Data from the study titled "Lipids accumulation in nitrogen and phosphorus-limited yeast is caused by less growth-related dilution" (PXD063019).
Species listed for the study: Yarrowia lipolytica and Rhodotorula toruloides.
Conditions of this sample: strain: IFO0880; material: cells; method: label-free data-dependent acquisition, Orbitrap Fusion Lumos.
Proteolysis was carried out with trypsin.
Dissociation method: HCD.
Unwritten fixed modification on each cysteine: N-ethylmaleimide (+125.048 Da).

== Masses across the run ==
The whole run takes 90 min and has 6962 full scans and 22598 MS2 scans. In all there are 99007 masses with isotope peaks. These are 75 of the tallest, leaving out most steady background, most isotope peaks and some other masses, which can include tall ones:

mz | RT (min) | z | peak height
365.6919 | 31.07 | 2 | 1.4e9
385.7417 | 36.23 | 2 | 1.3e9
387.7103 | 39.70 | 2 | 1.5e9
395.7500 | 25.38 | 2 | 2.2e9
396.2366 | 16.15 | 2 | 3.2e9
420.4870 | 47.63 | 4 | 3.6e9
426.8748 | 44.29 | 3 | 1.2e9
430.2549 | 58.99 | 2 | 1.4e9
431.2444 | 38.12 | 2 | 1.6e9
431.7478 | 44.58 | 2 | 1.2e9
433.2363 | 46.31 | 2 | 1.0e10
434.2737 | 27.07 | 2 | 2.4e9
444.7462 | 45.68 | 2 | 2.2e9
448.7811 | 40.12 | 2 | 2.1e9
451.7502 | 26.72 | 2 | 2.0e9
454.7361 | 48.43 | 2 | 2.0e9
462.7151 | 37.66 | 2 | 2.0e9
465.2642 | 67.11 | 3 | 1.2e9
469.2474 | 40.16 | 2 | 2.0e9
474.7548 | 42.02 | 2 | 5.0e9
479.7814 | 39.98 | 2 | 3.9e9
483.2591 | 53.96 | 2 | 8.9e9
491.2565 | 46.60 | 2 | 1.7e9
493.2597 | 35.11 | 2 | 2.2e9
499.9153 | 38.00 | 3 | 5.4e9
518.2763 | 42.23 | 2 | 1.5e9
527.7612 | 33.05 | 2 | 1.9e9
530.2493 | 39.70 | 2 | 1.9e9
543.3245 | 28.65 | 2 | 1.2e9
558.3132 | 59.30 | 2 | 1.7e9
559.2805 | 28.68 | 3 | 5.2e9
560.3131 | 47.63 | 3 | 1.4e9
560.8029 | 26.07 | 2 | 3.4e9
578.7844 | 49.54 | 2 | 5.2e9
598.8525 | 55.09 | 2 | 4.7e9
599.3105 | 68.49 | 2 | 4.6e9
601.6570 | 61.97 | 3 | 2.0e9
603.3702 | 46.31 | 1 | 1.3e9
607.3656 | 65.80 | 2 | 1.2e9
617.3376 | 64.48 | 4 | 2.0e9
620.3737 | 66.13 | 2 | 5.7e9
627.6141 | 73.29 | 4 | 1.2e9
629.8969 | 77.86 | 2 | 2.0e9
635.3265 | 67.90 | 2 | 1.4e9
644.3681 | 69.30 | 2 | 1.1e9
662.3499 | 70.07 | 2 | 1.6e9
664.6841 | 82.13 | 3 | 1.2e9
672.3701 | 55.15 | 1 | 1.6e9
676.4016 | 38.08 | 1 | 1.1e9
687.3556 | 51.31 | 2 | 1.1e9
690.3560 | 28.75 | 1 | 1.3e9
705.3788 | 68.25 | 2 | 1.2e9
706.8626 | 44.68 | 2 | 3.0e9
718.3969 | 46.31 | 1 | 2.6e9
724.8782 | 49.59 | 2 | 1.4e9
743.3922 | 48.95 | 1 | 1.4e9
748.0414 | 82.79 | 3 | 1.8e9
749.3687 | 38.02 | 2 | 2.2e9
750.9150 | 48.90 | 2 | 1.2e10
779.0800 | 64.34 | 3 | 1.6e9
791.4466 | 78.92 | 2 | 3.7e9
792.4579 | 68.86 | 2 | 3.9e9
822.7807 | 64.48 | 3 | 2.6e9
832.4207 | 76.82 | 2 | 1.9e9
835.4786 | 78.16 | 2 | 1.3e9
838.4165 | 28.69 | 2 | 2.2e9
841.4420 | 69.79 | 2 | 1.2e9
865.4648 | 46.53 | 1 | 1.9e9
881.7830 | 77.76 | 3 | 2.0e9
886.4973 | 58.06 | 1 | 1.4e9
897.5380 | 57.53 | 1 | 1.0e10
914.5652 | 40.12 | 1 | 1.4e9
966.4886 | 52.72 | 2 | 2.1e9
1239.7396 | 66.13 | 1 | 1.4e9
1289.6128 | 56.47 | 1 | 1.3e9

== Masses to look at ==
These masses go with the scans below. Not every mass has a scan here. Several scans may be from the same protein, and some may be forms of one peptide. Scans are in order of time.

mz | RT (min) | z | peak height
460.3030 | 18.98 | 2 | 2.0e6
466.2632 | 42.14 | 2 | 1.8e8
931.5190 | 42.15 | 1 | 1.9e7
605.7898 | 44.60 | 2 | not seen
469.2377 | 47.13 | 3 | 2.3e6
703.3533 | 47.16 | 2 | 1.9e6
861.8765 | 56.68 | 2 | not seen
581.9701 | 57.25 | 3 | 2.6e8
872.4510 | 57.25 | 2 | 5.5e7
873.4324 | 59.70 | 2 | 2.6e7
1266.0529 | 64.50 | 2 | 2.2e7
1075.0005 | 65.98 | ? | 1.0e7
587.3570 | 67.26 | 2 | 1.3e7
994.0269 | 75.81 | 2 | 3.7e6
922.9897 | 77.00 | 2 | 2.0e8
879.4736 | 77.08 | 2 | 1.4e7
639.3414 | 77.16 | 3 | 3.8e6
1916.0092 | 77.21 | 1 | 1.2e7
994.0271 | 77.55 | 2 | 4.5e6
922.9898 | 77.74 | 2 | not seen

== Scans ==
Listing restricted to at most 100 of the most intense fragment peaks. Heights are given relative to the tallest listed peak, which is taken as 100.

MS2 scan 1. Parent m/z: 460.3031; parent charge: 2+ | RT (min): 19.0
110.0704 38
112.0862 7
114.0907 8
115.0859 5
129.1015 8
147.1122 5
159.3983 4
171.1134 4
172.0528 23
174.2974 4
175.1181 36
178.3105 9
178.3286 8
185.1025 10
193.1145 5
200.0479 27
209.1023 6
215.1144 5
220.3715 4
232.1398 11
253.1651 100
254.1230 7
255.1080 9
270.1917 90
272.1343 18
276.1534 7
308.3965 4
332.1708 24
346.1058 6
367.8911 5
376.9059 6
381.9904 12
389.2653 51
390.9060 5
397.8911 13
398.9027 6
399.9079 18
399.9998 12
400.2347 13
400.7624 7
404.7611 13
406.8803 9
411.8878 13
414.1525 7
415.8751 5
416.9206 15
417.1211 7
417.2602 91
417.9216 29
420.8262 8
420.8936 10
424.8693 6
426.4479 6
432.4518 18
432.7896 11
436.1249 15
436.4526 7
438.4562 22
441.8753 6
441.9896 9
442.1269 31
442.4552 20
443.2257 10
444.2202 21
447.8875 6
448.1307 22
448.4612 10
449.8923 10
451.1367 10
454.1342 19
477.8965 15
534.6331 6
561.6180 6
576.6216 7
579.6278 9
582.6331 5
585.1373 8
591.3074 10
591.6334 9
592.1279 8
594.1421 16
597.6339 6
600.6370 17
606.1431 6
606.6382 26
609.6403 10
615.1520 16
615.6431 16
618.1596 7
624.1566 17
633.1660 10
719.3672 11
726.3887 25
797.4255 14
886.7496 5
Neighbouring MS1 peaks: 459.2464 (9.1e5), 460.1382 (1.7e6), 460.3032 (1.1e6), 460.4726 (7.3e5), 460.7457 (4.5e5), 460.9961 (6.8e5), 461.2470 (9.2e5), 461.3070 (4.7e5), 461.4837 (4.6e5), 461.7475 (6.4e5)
Best candidate: none found

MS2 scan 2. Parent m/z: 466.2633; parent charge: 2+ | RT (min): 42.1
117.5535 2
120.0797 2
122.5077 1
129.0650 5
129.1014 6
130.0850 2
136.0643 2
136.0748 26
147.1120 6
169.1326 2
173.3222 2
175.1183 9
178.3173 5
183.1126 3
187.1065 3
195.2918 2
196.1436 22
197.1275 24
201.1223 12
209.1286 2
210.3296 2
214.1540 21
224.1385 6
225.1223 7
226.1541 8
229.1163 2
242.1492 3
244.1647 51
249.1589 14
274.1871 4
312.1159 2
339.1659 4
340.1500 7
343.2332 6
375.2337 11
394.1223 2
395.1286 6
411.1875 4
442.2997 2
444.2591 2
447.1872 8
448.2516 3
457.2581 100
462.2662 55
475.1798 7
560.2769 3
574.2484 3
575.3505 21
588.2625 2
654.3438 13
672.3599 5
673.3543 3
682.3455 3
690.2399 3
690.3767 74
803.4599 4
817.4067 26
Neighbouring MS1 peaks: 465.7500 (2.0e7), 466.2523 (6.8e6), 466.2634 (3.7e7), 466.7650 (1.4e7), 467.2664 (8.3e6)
Best candidate: QIDLSTVR
Confidence: 99%
Labelled peaks: 175.12: y1+ | 183.11: int LS-H2O | 201.12: int LS | 214.15: a2+ | 224.14: b2-H2O+ | 225.12: b2-NH3+ | 229.12: int ID | 242.15: b2+ | 274.19: y2+ | 339.17: b3-H2O+ | 340.15: b3-NH3+ | 375.23: y3+ | 444.26: y4-H2O+ | 457.26: precursor-H2O++ | 462.27: y4+ | 575.35: y5+ | 672.36: y6-H2O+ | 673.35: y6-NH3+ | 690.38: y6+ | 803.46: y7+

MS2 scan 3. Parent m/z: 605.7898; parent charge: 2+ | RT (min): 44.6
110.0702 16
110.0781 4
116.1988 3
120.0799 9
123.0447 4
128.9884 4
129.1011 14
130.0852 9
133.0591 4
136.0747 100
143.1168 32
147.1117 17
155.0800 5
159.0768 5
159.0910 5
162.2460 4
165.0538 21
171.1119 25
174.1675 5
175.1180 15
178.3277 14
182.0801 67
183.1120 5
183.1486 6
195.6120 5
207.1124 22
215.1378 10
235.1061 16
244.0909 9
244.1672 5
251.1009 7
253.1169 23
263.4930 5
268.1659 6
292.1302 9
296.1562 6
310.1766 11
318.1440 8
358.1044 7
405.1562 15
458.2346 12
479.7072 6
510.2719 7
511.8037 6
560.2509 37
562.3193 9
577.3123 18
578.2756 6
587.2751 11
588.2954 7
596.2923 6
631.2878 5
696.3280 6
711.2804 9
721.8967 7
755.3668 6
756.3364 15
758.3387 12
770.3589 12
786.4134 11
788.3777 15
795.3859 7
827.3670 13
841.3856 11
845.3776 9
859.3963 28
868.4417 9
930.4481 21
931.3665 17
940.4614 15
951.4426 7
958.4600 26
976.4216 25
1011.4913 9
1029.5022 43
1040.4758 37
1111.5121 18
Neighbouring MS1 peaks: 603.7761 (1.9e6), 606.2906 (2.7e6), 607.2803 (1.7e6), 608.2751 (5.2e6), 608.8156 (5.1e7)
Best candidate: VAYDAHTSLAY
Confidence: 99%
Labelled peaks: 110.07: immonium H | 136.07: immonium Y | 143.12: a2+ | 171.11: b2+ | 182.08: y1+ | 235.11: y2-H2O+ | 253.12: y2+ | 758.34: b7+ | 827.37: b8-H2O+ | 845.38: b8+ | 859.40: y8-H2O+ | 940.46: b9-H2O+ | 958.46: b9+ | 1011.49: b10-H2O+ | 1029.50: b10+ | 1040.48: y9+ | 1111.51: y10+

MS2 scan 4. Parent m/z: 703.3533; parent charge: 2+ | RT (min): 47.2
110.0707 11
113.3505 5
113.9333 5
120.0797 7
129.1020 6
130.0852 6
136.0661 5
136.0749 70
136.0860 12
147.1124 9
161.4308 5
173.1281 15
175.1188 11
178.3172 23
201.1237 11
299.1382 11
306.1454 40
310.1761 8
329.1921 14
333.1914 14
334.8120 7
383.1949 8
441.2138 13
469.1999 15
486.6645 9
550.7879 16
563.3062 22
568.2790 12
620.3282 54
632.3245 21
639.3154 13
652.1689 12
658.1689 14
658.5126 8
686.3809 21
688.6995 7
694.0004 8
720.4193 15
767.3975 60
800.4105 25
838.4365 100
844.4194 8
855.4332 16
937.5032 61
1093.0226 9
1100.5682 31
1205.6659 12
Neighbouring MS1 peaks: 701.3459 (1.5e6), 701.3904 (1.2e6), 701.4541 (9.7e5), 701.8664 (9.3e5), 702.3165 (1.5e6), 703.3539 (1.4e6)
Best candidate: AAYYVAFGPHGPR
Confidence: 99%
Labelled peaks: 110.07: immonium H | 120.08: immonium F | 136.07: immonium Y | 175.12: y1+ | 306.15: b3+ | 329.19: y3+ | 550.79: y10++ | 563.31: y5+ | 568.28: b5+ | 620.33: y6+ | 632.32: y11++ | 639.32: b6+ | 767.40: y7+ | 838.44: y8+ | 937.50: y9+ | 1100.57: y10+

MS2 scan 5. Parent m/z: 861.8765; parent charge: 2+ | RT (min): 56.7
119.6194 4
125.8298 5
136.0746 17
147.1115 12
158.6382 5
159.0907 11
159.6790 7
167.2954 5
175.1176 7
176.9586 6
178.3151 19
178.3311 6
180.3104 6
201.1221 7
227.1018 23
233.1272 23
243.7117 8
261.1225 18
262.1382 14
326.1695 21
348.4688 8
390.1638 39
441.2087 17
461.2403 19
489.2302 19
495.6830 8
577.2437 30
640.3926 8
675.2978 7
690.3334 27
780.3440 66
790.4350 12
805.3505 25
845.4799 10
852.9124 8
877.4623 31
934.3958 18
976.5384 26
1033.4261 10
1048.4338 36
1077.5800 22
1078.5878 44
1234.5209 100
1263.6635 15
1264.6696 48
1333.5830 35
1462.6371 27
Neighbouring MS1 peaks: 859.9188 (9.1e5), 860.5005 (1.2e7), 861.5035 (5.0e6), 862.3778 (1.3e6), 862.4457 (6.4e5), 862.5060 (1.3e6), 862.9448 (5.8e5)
Best candidate: YPEVWNEDIGEEDK
Confidence: 99%
Labelled peaks: 136.07: immonium Y | 147.11: y1+ | 159.09: immonium W | 227.10: int PE | 233.13: a2+ | 261.12: b2+ | 262.14: y2+ | 326.17: int PEV | 390.16: b3+ | 461.24: a4+ | 489.23: b4+ | 577.24: y5+ | 690.33: y6+ | 780.34: y13++ | 805.35: y7+ | 934.40: y8+ | 1033.43: b8+ | 1048.43: y9+ | 1234.52: y10+ | 1333.58: y11+ | 1462.64: y12+

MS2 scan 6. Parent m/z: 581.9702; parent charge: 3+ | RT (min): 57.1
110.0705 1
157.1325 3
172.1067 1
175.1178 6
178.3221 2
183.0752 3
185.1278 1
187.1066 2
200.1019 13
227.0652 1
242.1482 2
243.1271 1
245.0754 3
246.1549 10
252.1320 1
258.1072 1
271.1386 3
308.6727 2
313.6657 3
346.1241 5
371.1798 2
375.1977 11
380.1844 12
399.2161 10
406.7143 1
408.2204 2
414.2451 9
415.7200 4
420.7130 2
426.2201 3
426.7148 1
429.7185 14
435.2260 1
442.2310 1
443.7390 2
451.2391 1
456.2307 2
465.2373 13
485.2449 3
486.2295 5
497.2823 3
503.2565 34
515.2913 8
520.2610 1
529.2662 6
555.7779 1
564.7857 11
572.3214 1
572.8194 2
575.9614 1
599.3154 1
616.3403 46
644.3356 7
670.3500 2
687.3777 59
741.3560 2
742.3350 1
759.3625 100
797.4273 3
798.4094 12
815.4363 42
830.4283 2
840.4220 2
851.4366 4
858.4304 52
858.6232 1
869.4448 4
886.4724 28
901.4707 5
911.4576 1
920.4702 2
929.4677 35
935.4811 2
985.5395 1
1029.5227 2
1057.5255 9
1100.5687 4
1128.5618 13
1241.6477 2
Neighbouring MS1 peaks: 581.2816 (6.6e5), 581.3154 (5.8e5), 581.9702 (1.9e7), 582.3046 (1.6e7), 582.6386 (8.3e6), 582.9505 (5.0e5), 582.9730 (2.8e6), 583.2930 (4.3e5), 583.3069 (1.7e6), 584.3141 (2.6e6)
Best candidate: RGTVTEDVAQAIQEAR
Confidence: 99%
Labelled peaks: 157.13: int AI-CO | 172.11: int AQ-CO | 175.12: y1+ | 185.13: int AI | 200.10: int AQ | 227.07: int ED-H2O | 242.15: int IQ | 243.13: y4-H2O++ | 245.08: int ED | 246.15: y2+ | 252.13: y4++ | 258.11: int QE | 271.14: int AQA | 308.67: y5++ | 313.67: b6-H2O++ | 346.12: int TED | 371.18: b7-H2O++ | 375.20: y3+ | 380.18: b7++ | 399.22: y7-H2O++ | 408.22: y7++ | 414.25: b4+ | 420.71: b8-H2O++ | 429.72: b8++ | 435.23: y8-NH3++ | 442.23: int AIQE | 443.74: y8++ | 456.23: b9-H2O++ | 465.24: b9++ | 485.24: y4-H2O+ | 486.23: y4-NH3+ | 497.28: b5-H2O+ | 503.26: y4+ | 515.29: b5+ | 520.26: b10-H2O++ | 529.27: b10++ | 555.78: b11-H2O++ | 564.79: b11++ | 575.96: precursor-H2O+++ | 599.32: y5-NH3+ | 616.34: y5+ | 644.34: b6+ | 670.35: y6-NH3+ | 687.38: y6+ | 741.36: b7-H2O+ | 742.34: b7-NH3+ | 759.36: b7+ | 797.43: y7-H2O+ | 798.41: y7-NH3+ | 815.44: y7+ | 840.42: b8-H2O+ | 858.43: b8+ | 869.44: y8-NH3+ | 886.47: y8+ | 901.47: a9+ | 911.46: b9-H2O+ | 929.47: b9+ | 985.54: y9+ | 1057.53: b10+ | 1100.57: y10+ | 1128.56: b11+ | 1241.65: b12+

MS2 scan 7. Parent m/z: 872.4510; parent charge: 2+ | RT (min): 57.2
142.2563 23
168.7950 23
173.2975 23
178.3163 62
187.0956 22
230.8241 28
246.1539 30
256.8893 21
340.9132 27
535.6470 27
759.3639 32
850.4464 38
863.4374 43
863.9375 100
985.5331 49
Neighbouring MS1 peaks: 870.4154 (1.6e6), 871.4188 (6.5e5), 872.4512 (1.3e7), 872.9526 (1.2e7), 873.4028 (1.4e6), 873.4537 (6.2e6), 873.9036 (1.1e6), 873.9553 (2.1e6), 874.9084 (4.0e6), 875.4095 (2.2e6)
Same neutral mass as scan 6, in a different charge state and at about the same time. The peaks in common include scan 6's b7+, y2+ and y9+.
Best candidate: RGTVTEDVAQAIQEAR
Confidence: 60%
Labelled peaks: 246.15: y2+ | 759.36: b7+ | 863.44: precursor-H2O++ | 863.94: precursor-NH3++ | 985.53: y9+

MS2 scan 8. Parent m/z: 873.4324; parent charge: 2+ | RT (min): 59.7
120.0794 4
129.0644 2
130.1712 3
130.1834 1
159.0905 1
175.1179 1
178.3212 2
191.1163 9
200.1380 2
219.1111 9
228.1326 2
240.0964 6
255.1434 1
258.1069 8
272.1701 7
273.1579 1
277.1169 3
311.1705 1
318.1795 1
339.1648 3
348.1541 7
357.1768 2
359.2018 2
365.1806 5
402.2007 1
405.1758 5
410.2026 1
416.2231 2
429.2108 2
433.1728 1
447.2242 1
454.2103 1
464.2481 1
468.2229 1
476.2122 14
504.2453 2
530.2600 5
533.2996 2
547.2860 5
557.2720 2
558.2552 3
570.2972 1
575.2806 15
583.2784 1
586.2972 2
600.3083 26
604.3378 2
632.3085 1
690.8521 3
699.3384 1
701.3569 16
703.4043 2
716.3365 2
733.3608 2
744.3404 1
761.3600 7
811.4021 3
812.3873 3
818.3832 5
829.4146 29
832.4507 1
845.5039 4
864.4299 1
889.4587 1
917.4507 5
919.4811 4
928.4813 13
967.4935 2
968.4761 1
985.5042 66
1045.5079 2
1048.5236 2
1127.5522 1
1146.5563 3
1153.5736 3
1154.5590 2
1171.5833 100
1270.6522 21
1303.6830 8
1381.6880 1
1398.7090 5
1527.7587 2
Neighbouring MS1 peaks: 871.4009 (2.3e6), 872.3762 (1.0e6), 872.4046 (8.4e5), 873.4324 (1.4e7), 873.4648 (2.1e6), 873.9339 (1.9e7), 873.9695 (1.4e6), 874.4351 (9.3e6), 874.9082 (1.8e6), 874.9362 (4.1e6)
Best candidate: AFEQVWGVQTPSGSPR
Confidence: 99%
Labelled peaks: 120.08: immonium F | 159.09: immonium W | 175.12: y1+ | 191.12: a2+ | 200.14: int QV-CO | 219.11: b2+ | 228.13: int QV | 240.10: int EQ-H2O | 255.14: y2-NH3+ | 258.11: int EQ | 272.17: y2+ | 277.12: int FE | 339.16: int EQV-H2O | 348.15: b3+ | 357.18: int EQV | 359.20: y3+ | 405.18: int FEQ | 416.22: y4+ | 476.21: b4+ | 504.25: int FEQV | 547.29: a5+ | 557.27: b5-H2O+ | 558.26: b5-NH3+ | 575.28: b5+ | 583.28: y6-NH3+ | 586.30: y11++ | 600.31: y6+ | 690.85: y13-H2O++ | 701.36: y7+ | 733.36: a6+ | 744.34: b6-NH3+ | 761.36: b6+ | 811.40: y8-H2O+ | 812.39: y8-NH3+ | 818.38: b7+ | 829.41: y8+ | 864.43: precursor-H2O++ | 889.46: a8+ | 917.45: b8+ | 928.48: y9+ | 967.49: y10-H2O+ | 968.48: y10-NH3+ | 985.50: y10+ | 1045.51: b9+ | 1146.56: b10+ | 1153.57: y11-H2O+ | 1154.56: y11-NH3+ | 1171.58: y11+ | 1270.65: y12+ | 1381.69: y13-NH3+ | 1398.71: y13+ | 1527.76: y14+

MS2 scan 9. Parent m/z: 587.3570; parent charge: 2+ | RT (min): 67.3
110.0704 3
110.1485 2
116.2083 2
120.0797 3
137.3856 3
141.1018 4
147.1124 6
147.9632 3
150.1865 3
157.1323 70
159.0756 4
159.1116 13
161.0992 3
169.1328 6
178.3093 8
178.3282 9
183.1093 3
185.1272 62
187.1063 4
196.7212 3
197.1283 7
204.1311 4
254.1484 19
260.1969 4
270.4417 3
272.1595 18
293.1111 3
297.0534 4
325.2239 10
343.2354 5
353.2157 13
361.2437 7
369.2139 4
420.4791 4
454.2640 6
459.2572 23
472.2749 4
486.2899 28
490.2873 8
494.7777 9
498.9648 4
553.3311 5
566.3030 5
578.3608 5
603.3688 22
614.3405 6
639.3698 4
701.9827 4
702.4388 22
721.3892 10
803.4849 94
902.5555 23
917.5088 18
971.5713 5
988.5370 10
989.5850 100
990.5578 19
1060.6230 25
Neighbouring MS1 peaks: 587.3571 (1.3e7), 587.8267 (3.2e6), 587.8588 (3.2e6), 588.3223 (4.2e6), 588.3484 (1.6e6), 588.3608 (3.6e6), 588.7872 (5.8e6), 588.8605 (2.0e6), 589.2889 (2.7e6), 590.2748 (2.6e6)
Best candidate: LASVTVLETLK
Confidence: 99%
Labelled peaks: 147.11: y1+ | 157.13: a2+ | 159.08: int AS | 159.11: int SV-CO | 185.13: b2+ | 187.11: int SV | 254.15: b3-H2O+ | 260.20: y2+ | 272.16: b3+ | 343.24: y3-H2O+ | 353.22: b4-H2O+ | 361.24: y3+ | 454.26: b5-H2O+ | 472.27: b5+ | 486.29: y9-H2O++ | 490.29: y4+ | 553.33: b6-H2O+ | 603.37: y5+ | 702.44: y6+ | 803.48: y7+ | 902.56: y8+ | 971.57: y9-H2O+ | 989.59: y9+ | 1060.62: y10+

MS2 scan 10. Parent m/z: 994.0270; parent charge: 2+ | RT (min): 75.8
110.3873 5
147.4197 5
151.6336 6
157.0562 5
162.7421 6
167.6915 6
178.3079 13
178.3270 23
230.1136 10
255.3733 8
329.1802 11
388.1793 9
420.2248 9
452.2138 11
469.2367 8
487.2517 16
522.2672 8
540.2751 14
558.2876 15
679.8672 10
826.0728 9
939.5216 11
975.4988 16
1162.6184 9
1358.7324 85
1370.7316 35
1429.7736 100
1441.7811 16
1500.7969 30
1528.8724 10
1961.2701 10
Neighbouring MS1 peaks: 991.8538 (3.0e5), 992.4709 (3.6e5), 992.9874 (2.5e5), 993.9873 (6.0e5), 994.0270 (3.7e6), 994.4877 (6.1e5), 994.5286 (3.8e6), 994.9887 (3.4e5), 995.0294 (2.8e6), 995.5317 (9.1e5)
Best candidate: AASTQVAPVSLSNIEVSWK
Confidence: 90%
Labelled peaks: 230.11: b3+ | 329.18: int TQV | 420.22: y3+ | 540.28: b6-H2O+ | 558.29: b6+ | 679.87: y12++ | 1162.62: y10+ | 1358.73: y12+ | 1429.77: y13+

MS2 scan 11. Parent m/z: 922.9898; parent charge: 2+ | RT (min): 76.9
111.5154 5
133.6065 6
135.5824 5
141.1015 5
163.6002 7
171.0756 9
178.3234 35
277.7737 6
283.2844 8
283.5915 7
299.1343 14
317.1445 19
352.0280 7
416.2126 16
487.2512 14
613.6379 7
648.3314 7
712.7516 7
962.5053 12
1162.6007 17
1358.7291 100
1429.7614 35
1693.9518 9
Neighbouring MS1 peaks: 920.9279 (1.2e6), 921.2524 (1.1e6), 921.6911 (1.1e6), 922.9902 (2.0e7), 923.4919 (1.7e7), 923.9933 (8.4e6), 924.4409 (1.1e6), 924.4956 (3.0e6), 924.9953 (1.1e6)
Against scan 10, the neutral mass is about 142.07 Da lighter. The peaks in common include that scan's y10+, y12+ and y13+. Shifted by that mass: that scan's b6+ to 416.21 (b4+ here).
Best candidate: STQVAPVSLSNIEVSWK
Confidence: 90%
Labelled peaks: 171.08: b2-H2O+ | 299.13: b3-H2O+ | 317.14: b3+ | 416.21: b4+ | 487.25: b5+ | 648.33: y5+ | 1162.60: y10+ | 1358.73: y12+ | 1429.76: y13+

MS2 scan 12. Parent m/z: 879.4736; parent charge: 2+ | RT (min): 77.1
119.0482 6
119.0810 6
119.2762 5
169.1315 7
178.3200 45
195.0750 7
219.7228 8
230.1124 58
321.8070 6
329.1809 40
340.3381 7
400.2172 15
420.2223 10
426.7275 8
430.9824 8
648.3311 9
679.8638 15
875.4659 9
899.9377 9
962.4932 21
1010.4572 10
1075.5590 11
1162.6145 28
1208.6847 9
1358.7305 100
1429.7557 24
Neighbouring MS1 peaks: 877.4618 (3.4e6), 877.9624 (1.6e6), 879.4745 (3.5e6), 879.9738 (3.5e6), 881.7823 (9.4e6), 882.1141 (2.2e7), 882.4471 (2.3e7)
Relative to scan 11, this peptide measures about 87.03 Da lighter. The peaks in common include that scan's y5+, y10+, y12+ and y13+. Moved by the same mass: scan 11's b3+ to 230.11 (b2+ here), b4+ to 329.18 (b3+ here), b5+ to 400.22 (b4+ here).
Best candidate: TQVAPVSLSNIEVSWK
Confidence: 99%
Labelled peaks: 230.11: b2+ | 329.18: b3+ | 400.22: b4+ | 420.22: y3+ | 648.33: y5+ | 679.86: y12++ | 875.47: y7+ | 962.49: y8+ | 1075.56: y9+ | 1162.61: y10+ | 1358.73: y12+ | 1429.76: y13+

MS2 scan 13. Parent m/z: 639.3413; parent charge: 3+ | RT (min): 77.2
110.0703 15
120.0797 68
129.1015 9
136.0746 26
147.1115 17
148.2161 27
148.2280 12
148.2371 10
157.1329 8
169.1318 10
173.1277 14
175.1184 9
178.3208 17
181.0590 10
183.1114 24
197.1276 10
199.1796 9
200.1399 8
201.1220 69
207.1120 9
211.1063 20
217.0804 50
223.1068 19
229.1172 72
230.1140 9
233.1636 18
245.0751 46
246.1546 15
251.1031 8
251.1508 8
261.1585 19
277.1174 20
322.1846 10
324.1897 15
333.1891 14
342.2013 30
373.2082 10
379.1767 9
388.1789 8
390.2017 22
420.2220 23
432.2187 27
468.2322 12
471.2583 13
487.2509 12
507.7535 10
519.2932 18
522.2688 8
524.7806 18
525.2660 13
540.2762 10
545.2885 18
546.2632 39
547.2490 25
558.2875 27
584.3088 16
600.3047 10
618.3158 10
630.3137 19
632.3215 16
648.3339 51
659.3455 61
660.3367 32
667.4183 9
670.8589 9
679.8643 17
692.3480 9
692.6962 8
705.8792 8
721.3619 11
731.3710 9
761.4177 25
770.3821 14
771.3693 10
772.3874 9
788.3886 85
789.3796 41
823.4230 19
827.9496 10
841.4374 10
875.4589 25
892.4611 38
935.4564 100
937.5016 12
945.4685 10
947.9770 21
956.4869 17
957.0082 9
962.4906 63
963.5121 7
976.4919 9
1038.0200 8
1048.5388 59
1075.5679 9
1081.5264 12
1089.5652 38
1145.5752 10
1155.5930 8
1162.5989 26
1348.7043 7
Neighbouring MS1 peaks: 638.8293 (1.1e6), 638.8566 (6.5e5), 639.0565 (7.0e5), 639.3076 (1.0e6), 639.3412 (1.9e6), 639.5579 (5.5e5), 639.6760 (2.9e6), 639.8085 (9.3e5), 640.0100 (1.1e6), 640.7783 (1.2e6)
Against scan 11, the neutral mass is about 71.04 Da heavier. The peaks in common include scan 11's y5+ and y10+. Moved by the same mass: that scan's b3+ to 388.18 (b4+ here), b4+ to 487.25 (b5+ here), b5+ to 558.29 (b6+ here).
Best candidate: ASTQVAPVSLSNIEVSWK
Confidence: 99%
Labelled peaks: 129.10: y1-H2O+ | 147.11: y1+ | 324.19: int IEV-H2O | 333.19: y2+ | 342.20: int IEV | 388.18: b4+ | 420.22: y3+ | 487.25: b5+ | 519.29: y4+ | 540.28: b6-H2O+ | 558.29: b6+ | 630.31: y5-H2O+ | 648.33: y5+ | 670.86: y12-H2O++ | 679.86: y12++ | 761.42: y6+ | 823.42: b9-H2O+ | 841.44: b9+ | 875.46: y7+ | 937.50: b10-NH3+ | 945.47: y8-NH3+ | 962.49: y8+ | 1075.57: y9+ | 1145.58: y10-NH3+ | 1155.59: b12+ | 1162.60: y10+

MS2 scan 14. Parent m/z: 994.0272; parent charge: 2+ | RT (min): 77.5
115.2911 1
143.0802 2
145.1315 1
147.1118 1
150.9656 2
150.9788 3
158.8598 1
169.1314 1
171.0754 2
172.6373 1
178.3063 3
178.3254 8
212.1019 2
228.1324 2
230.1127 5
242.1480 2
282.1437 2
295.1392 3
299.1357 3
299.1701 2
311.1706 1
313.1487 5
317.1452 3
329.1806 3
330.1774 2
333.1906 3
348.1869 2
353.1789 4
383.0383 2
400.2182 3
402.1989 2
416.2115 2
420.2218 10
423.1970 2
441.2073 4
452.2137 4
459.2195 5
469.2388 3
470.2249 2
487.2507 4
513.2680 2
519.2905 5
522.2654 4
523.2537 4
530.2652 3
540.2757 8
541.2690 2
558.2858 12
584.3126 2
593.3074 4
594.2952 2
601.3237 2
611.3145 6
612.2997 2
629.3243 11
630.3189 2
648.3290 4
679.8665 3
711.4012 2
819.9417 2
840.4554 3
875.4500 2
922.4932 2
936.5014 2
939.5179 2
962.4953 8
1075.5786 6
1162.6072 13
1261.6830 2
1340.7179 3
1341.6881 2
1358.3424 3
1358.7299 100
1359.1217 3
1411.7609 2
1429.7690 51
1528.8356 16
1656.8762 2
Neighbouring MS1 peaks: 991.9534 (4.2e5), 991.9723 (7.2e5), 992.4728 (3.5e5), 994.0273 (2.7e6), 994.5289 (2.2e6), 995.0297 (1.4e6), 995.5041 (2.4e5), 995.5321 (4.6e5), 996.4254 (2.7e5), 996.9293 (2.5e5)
The same precursor as scan 10, but 2 min later. Shared peaks include scan 10's b3+, b6+, y3+, y10+, y12+, y12++ and y13+.
Best candidate: AASTQVAPVSLSNIEVSWK
Confidence: 99%
Labelled peaks: 143.08: b2+ | 147.11: y1+ | 212.10: b3-H2O+ | 228.13: int QV | 230.11: b3+ | 299.14: int STQ-H2O | 299.17: int QVA | 311.17: int TQV-H2O | 313.15: b4-H2O+ | 317.15: int STQ | 329.18: int TQV | 333.19: y2+ | 400.22: int TQVA | 402.20: int SLSN | 416.21: int STQV | 420.22: y3+ | 441.21: b5-H2O+ | 459.22: b5+ | 519.29: y4+ | 540.28: b6-H2O+ | 541.27: b6-NH3+ | 558.29: b6+ | 601.32: a7+ | 611.31: b7-H2O+ | 612.30: b7-NH3+ | 629.32: b7+ | 630.32: y5-H2O+ | 648.33: y5+ | 679.87: y12++ | 819.94: y15-H2O++ | 875.45: y7+ | 962.50: y8+ | 1075.58: y9+ | 1162.61: y10+ | 1261.68: y11+ | 1340.72: y12-H2O+ | 1341.69: y12-NH3+ | 1358.73: y12+ | 1411.76: y13-H2O+ | 1429.77: y13+ | 1528.84: y14+ | 1656.88: y15+

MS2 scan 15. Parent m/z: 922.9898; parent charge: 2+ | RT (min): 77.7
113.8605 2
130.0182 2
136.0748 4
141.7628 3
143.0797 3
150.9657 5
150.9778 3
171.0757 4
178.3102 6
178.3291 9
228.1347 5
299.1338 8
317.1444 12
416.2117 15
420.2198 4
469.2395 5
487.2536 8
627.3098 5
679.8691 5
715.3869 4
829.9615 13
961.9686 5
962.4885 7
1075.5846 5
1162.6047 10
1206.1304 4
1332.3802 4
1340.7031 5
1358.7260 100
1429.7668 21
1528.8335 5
Same precursor as scan 11. Shared peaks include scan 11's b3+, b4+, b5+, y10+, y12+ and y13+.
Best candidate: STQVAPVSLSNIEVSWK
Confidence: 90%
Labelled peaks: 171.08: b2-H2O+ | 228.13: int QV | 299.13: b3-H2O+ | 317.14: b3+ | 416.21: b4+ | 420.22: y3+ | 469.24: b5-H2O+ | 487.25: b5+ | 679.87: y12++ | 715.39: y13++ | 962.49: y8+ | 1075.58: y9+ | 1162.60: y10+ | 1340.70: y12-H2O+ | 1358.73: y12+ | 1429.77: y13+ | 1528.83: y14+

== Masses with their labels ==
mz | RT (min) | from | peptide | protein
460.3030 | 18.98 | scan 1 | not assigned | -
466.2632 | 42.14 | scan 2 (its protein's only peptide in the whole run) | QIDLSTVR | LSM8 (rests on one peptide)
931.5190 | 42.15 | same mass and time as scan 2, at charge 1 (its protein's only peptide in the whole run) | QIDLSTVR | LSM8 (rests on one peptide)
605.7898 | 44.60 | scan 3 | VAYDAHTSLAY | BY PROTMAP: gi|472582658|gb|EMS20336.1| 3-methyl-2-oxobutanoate hydroxymethyltransferase [Rhodosporidium toruloides NP11] gi|647399021|emb|CDR43385.1| RHTO0S08e01156g1_1 [Rhodosporidium toruloides] (A0A0K3CEB1)
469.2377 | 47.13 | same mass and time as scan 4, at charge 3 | AAYYVAFGPHGPR | Cytochrome c oxidase subunit IV (A0A2T0AC31)
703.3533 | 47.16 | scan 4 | AAYYVAFGPHGPR | Cytochrome c oxidase subunit IV (A0A2T0AC31)
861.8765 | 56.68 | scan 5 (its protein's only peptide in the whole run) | YPEVWNEDIGEEDK | Cytosine deaminase (A0A0K3CFL8) (rests on one peptide)
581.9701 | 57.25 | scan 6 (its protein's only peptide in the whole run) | RGTVTEDVAQAIQEAR | Ribosomal protein (A0A2T0AAZ1) (rests on one peptide)
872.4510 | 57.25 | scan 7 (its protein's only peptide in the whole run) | RGTVTEDVAQAIQEAR (uncertain) | Ribosomal protein (A0A2T0AAZ1), if the peptide is right (rests on one peptide)
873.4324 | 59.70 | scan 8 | AFEQVWGVQTPSGSPR | BY PROTMAP: gi|472582658|gb|EMS20336.1| 3-methyl-2-oxobutanoate hydroxymethyltransferase [Rhodosporidium toruloides NP11] gi|647399021|emb|CDR43385.1| RHTO0S08e01156g1_1 [Rhodosporidium toruloides] (A0A0K3CEB1)
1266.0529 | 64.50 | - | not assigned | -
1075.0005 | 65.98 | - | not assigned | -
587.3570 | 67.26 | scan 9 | LASVTVLETLK | BY PROTMAP: gi|472582658|gb|EMS20336.1| 3-methyl-2-oxobutanoate hydroxymethyltransferase [Rhodosporidium toruloides NP11] gi|647399021|emb|CDR43385.1| RHTO0S08e01156g1_1 [Rhodosporidium toruloides] (A0A0K3CEB1)
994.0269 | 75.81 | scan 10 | AASTQVAPVSLSNIEVSWK | Cytochrome c oxidase subunit IV (A0A2T0AC31)
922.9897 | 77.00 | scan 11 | STQVAPVSLSNIEVSWK | Cytochrome c oxidase subunit IV (A0A2T0AC31)
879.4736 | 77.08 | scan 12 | TQVAPVSLSNIEVSWK | Cytochrome c oxidase subunit IV (A0A2T0AC31)
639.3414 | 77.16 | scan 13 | ASTQVAPVSLSNIEVSWK | Cytochrome c oxidase subunit IV (A0A2T0AC31)
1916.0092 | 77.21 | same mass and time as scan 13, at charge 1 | ASTQVAPVSLSNIEVSWK | Cytochrome c oxidase subunit IV (A0A2T0AC31)
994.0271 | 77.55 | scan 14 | AASTQVAPVSLSNIEVSWK | Cytochrome c oxidase subunit IV (A0A2T0AC31)
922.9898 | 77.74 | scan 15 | STQVAPVSLSNIEVSWK | Cytochrome c oxidase subunit IV (A0A2T0AC31)

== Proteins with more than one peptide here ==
- Scans 3, 8 and 9: 3 peptides of BY PROTMAP: gi|472582658|gb|EMS20336.1| 3-methyl-2-oxobutanoate hydroxymethyltransferase [Rhodosporidium toruloides NP11] gi|647399021|emb|CDR43385.1| RHTO0S08e01156g1_1 [Rhodosporidium toruloides] (FGENESH: predicted gene_5.303, A0A0K3CEB1). These scans cover residues 115-125, 135-145 and 181-196 of its 688 residues.
- Scans 4, 10, 11, 12, 13, 14 and 15: 5 peptides of Cytochrome c oxidase subunit IV (AAT19DRAFT_13628, A0A2T0AC31). These scans cover residues 18-36 and 68-80 of its 155 residues.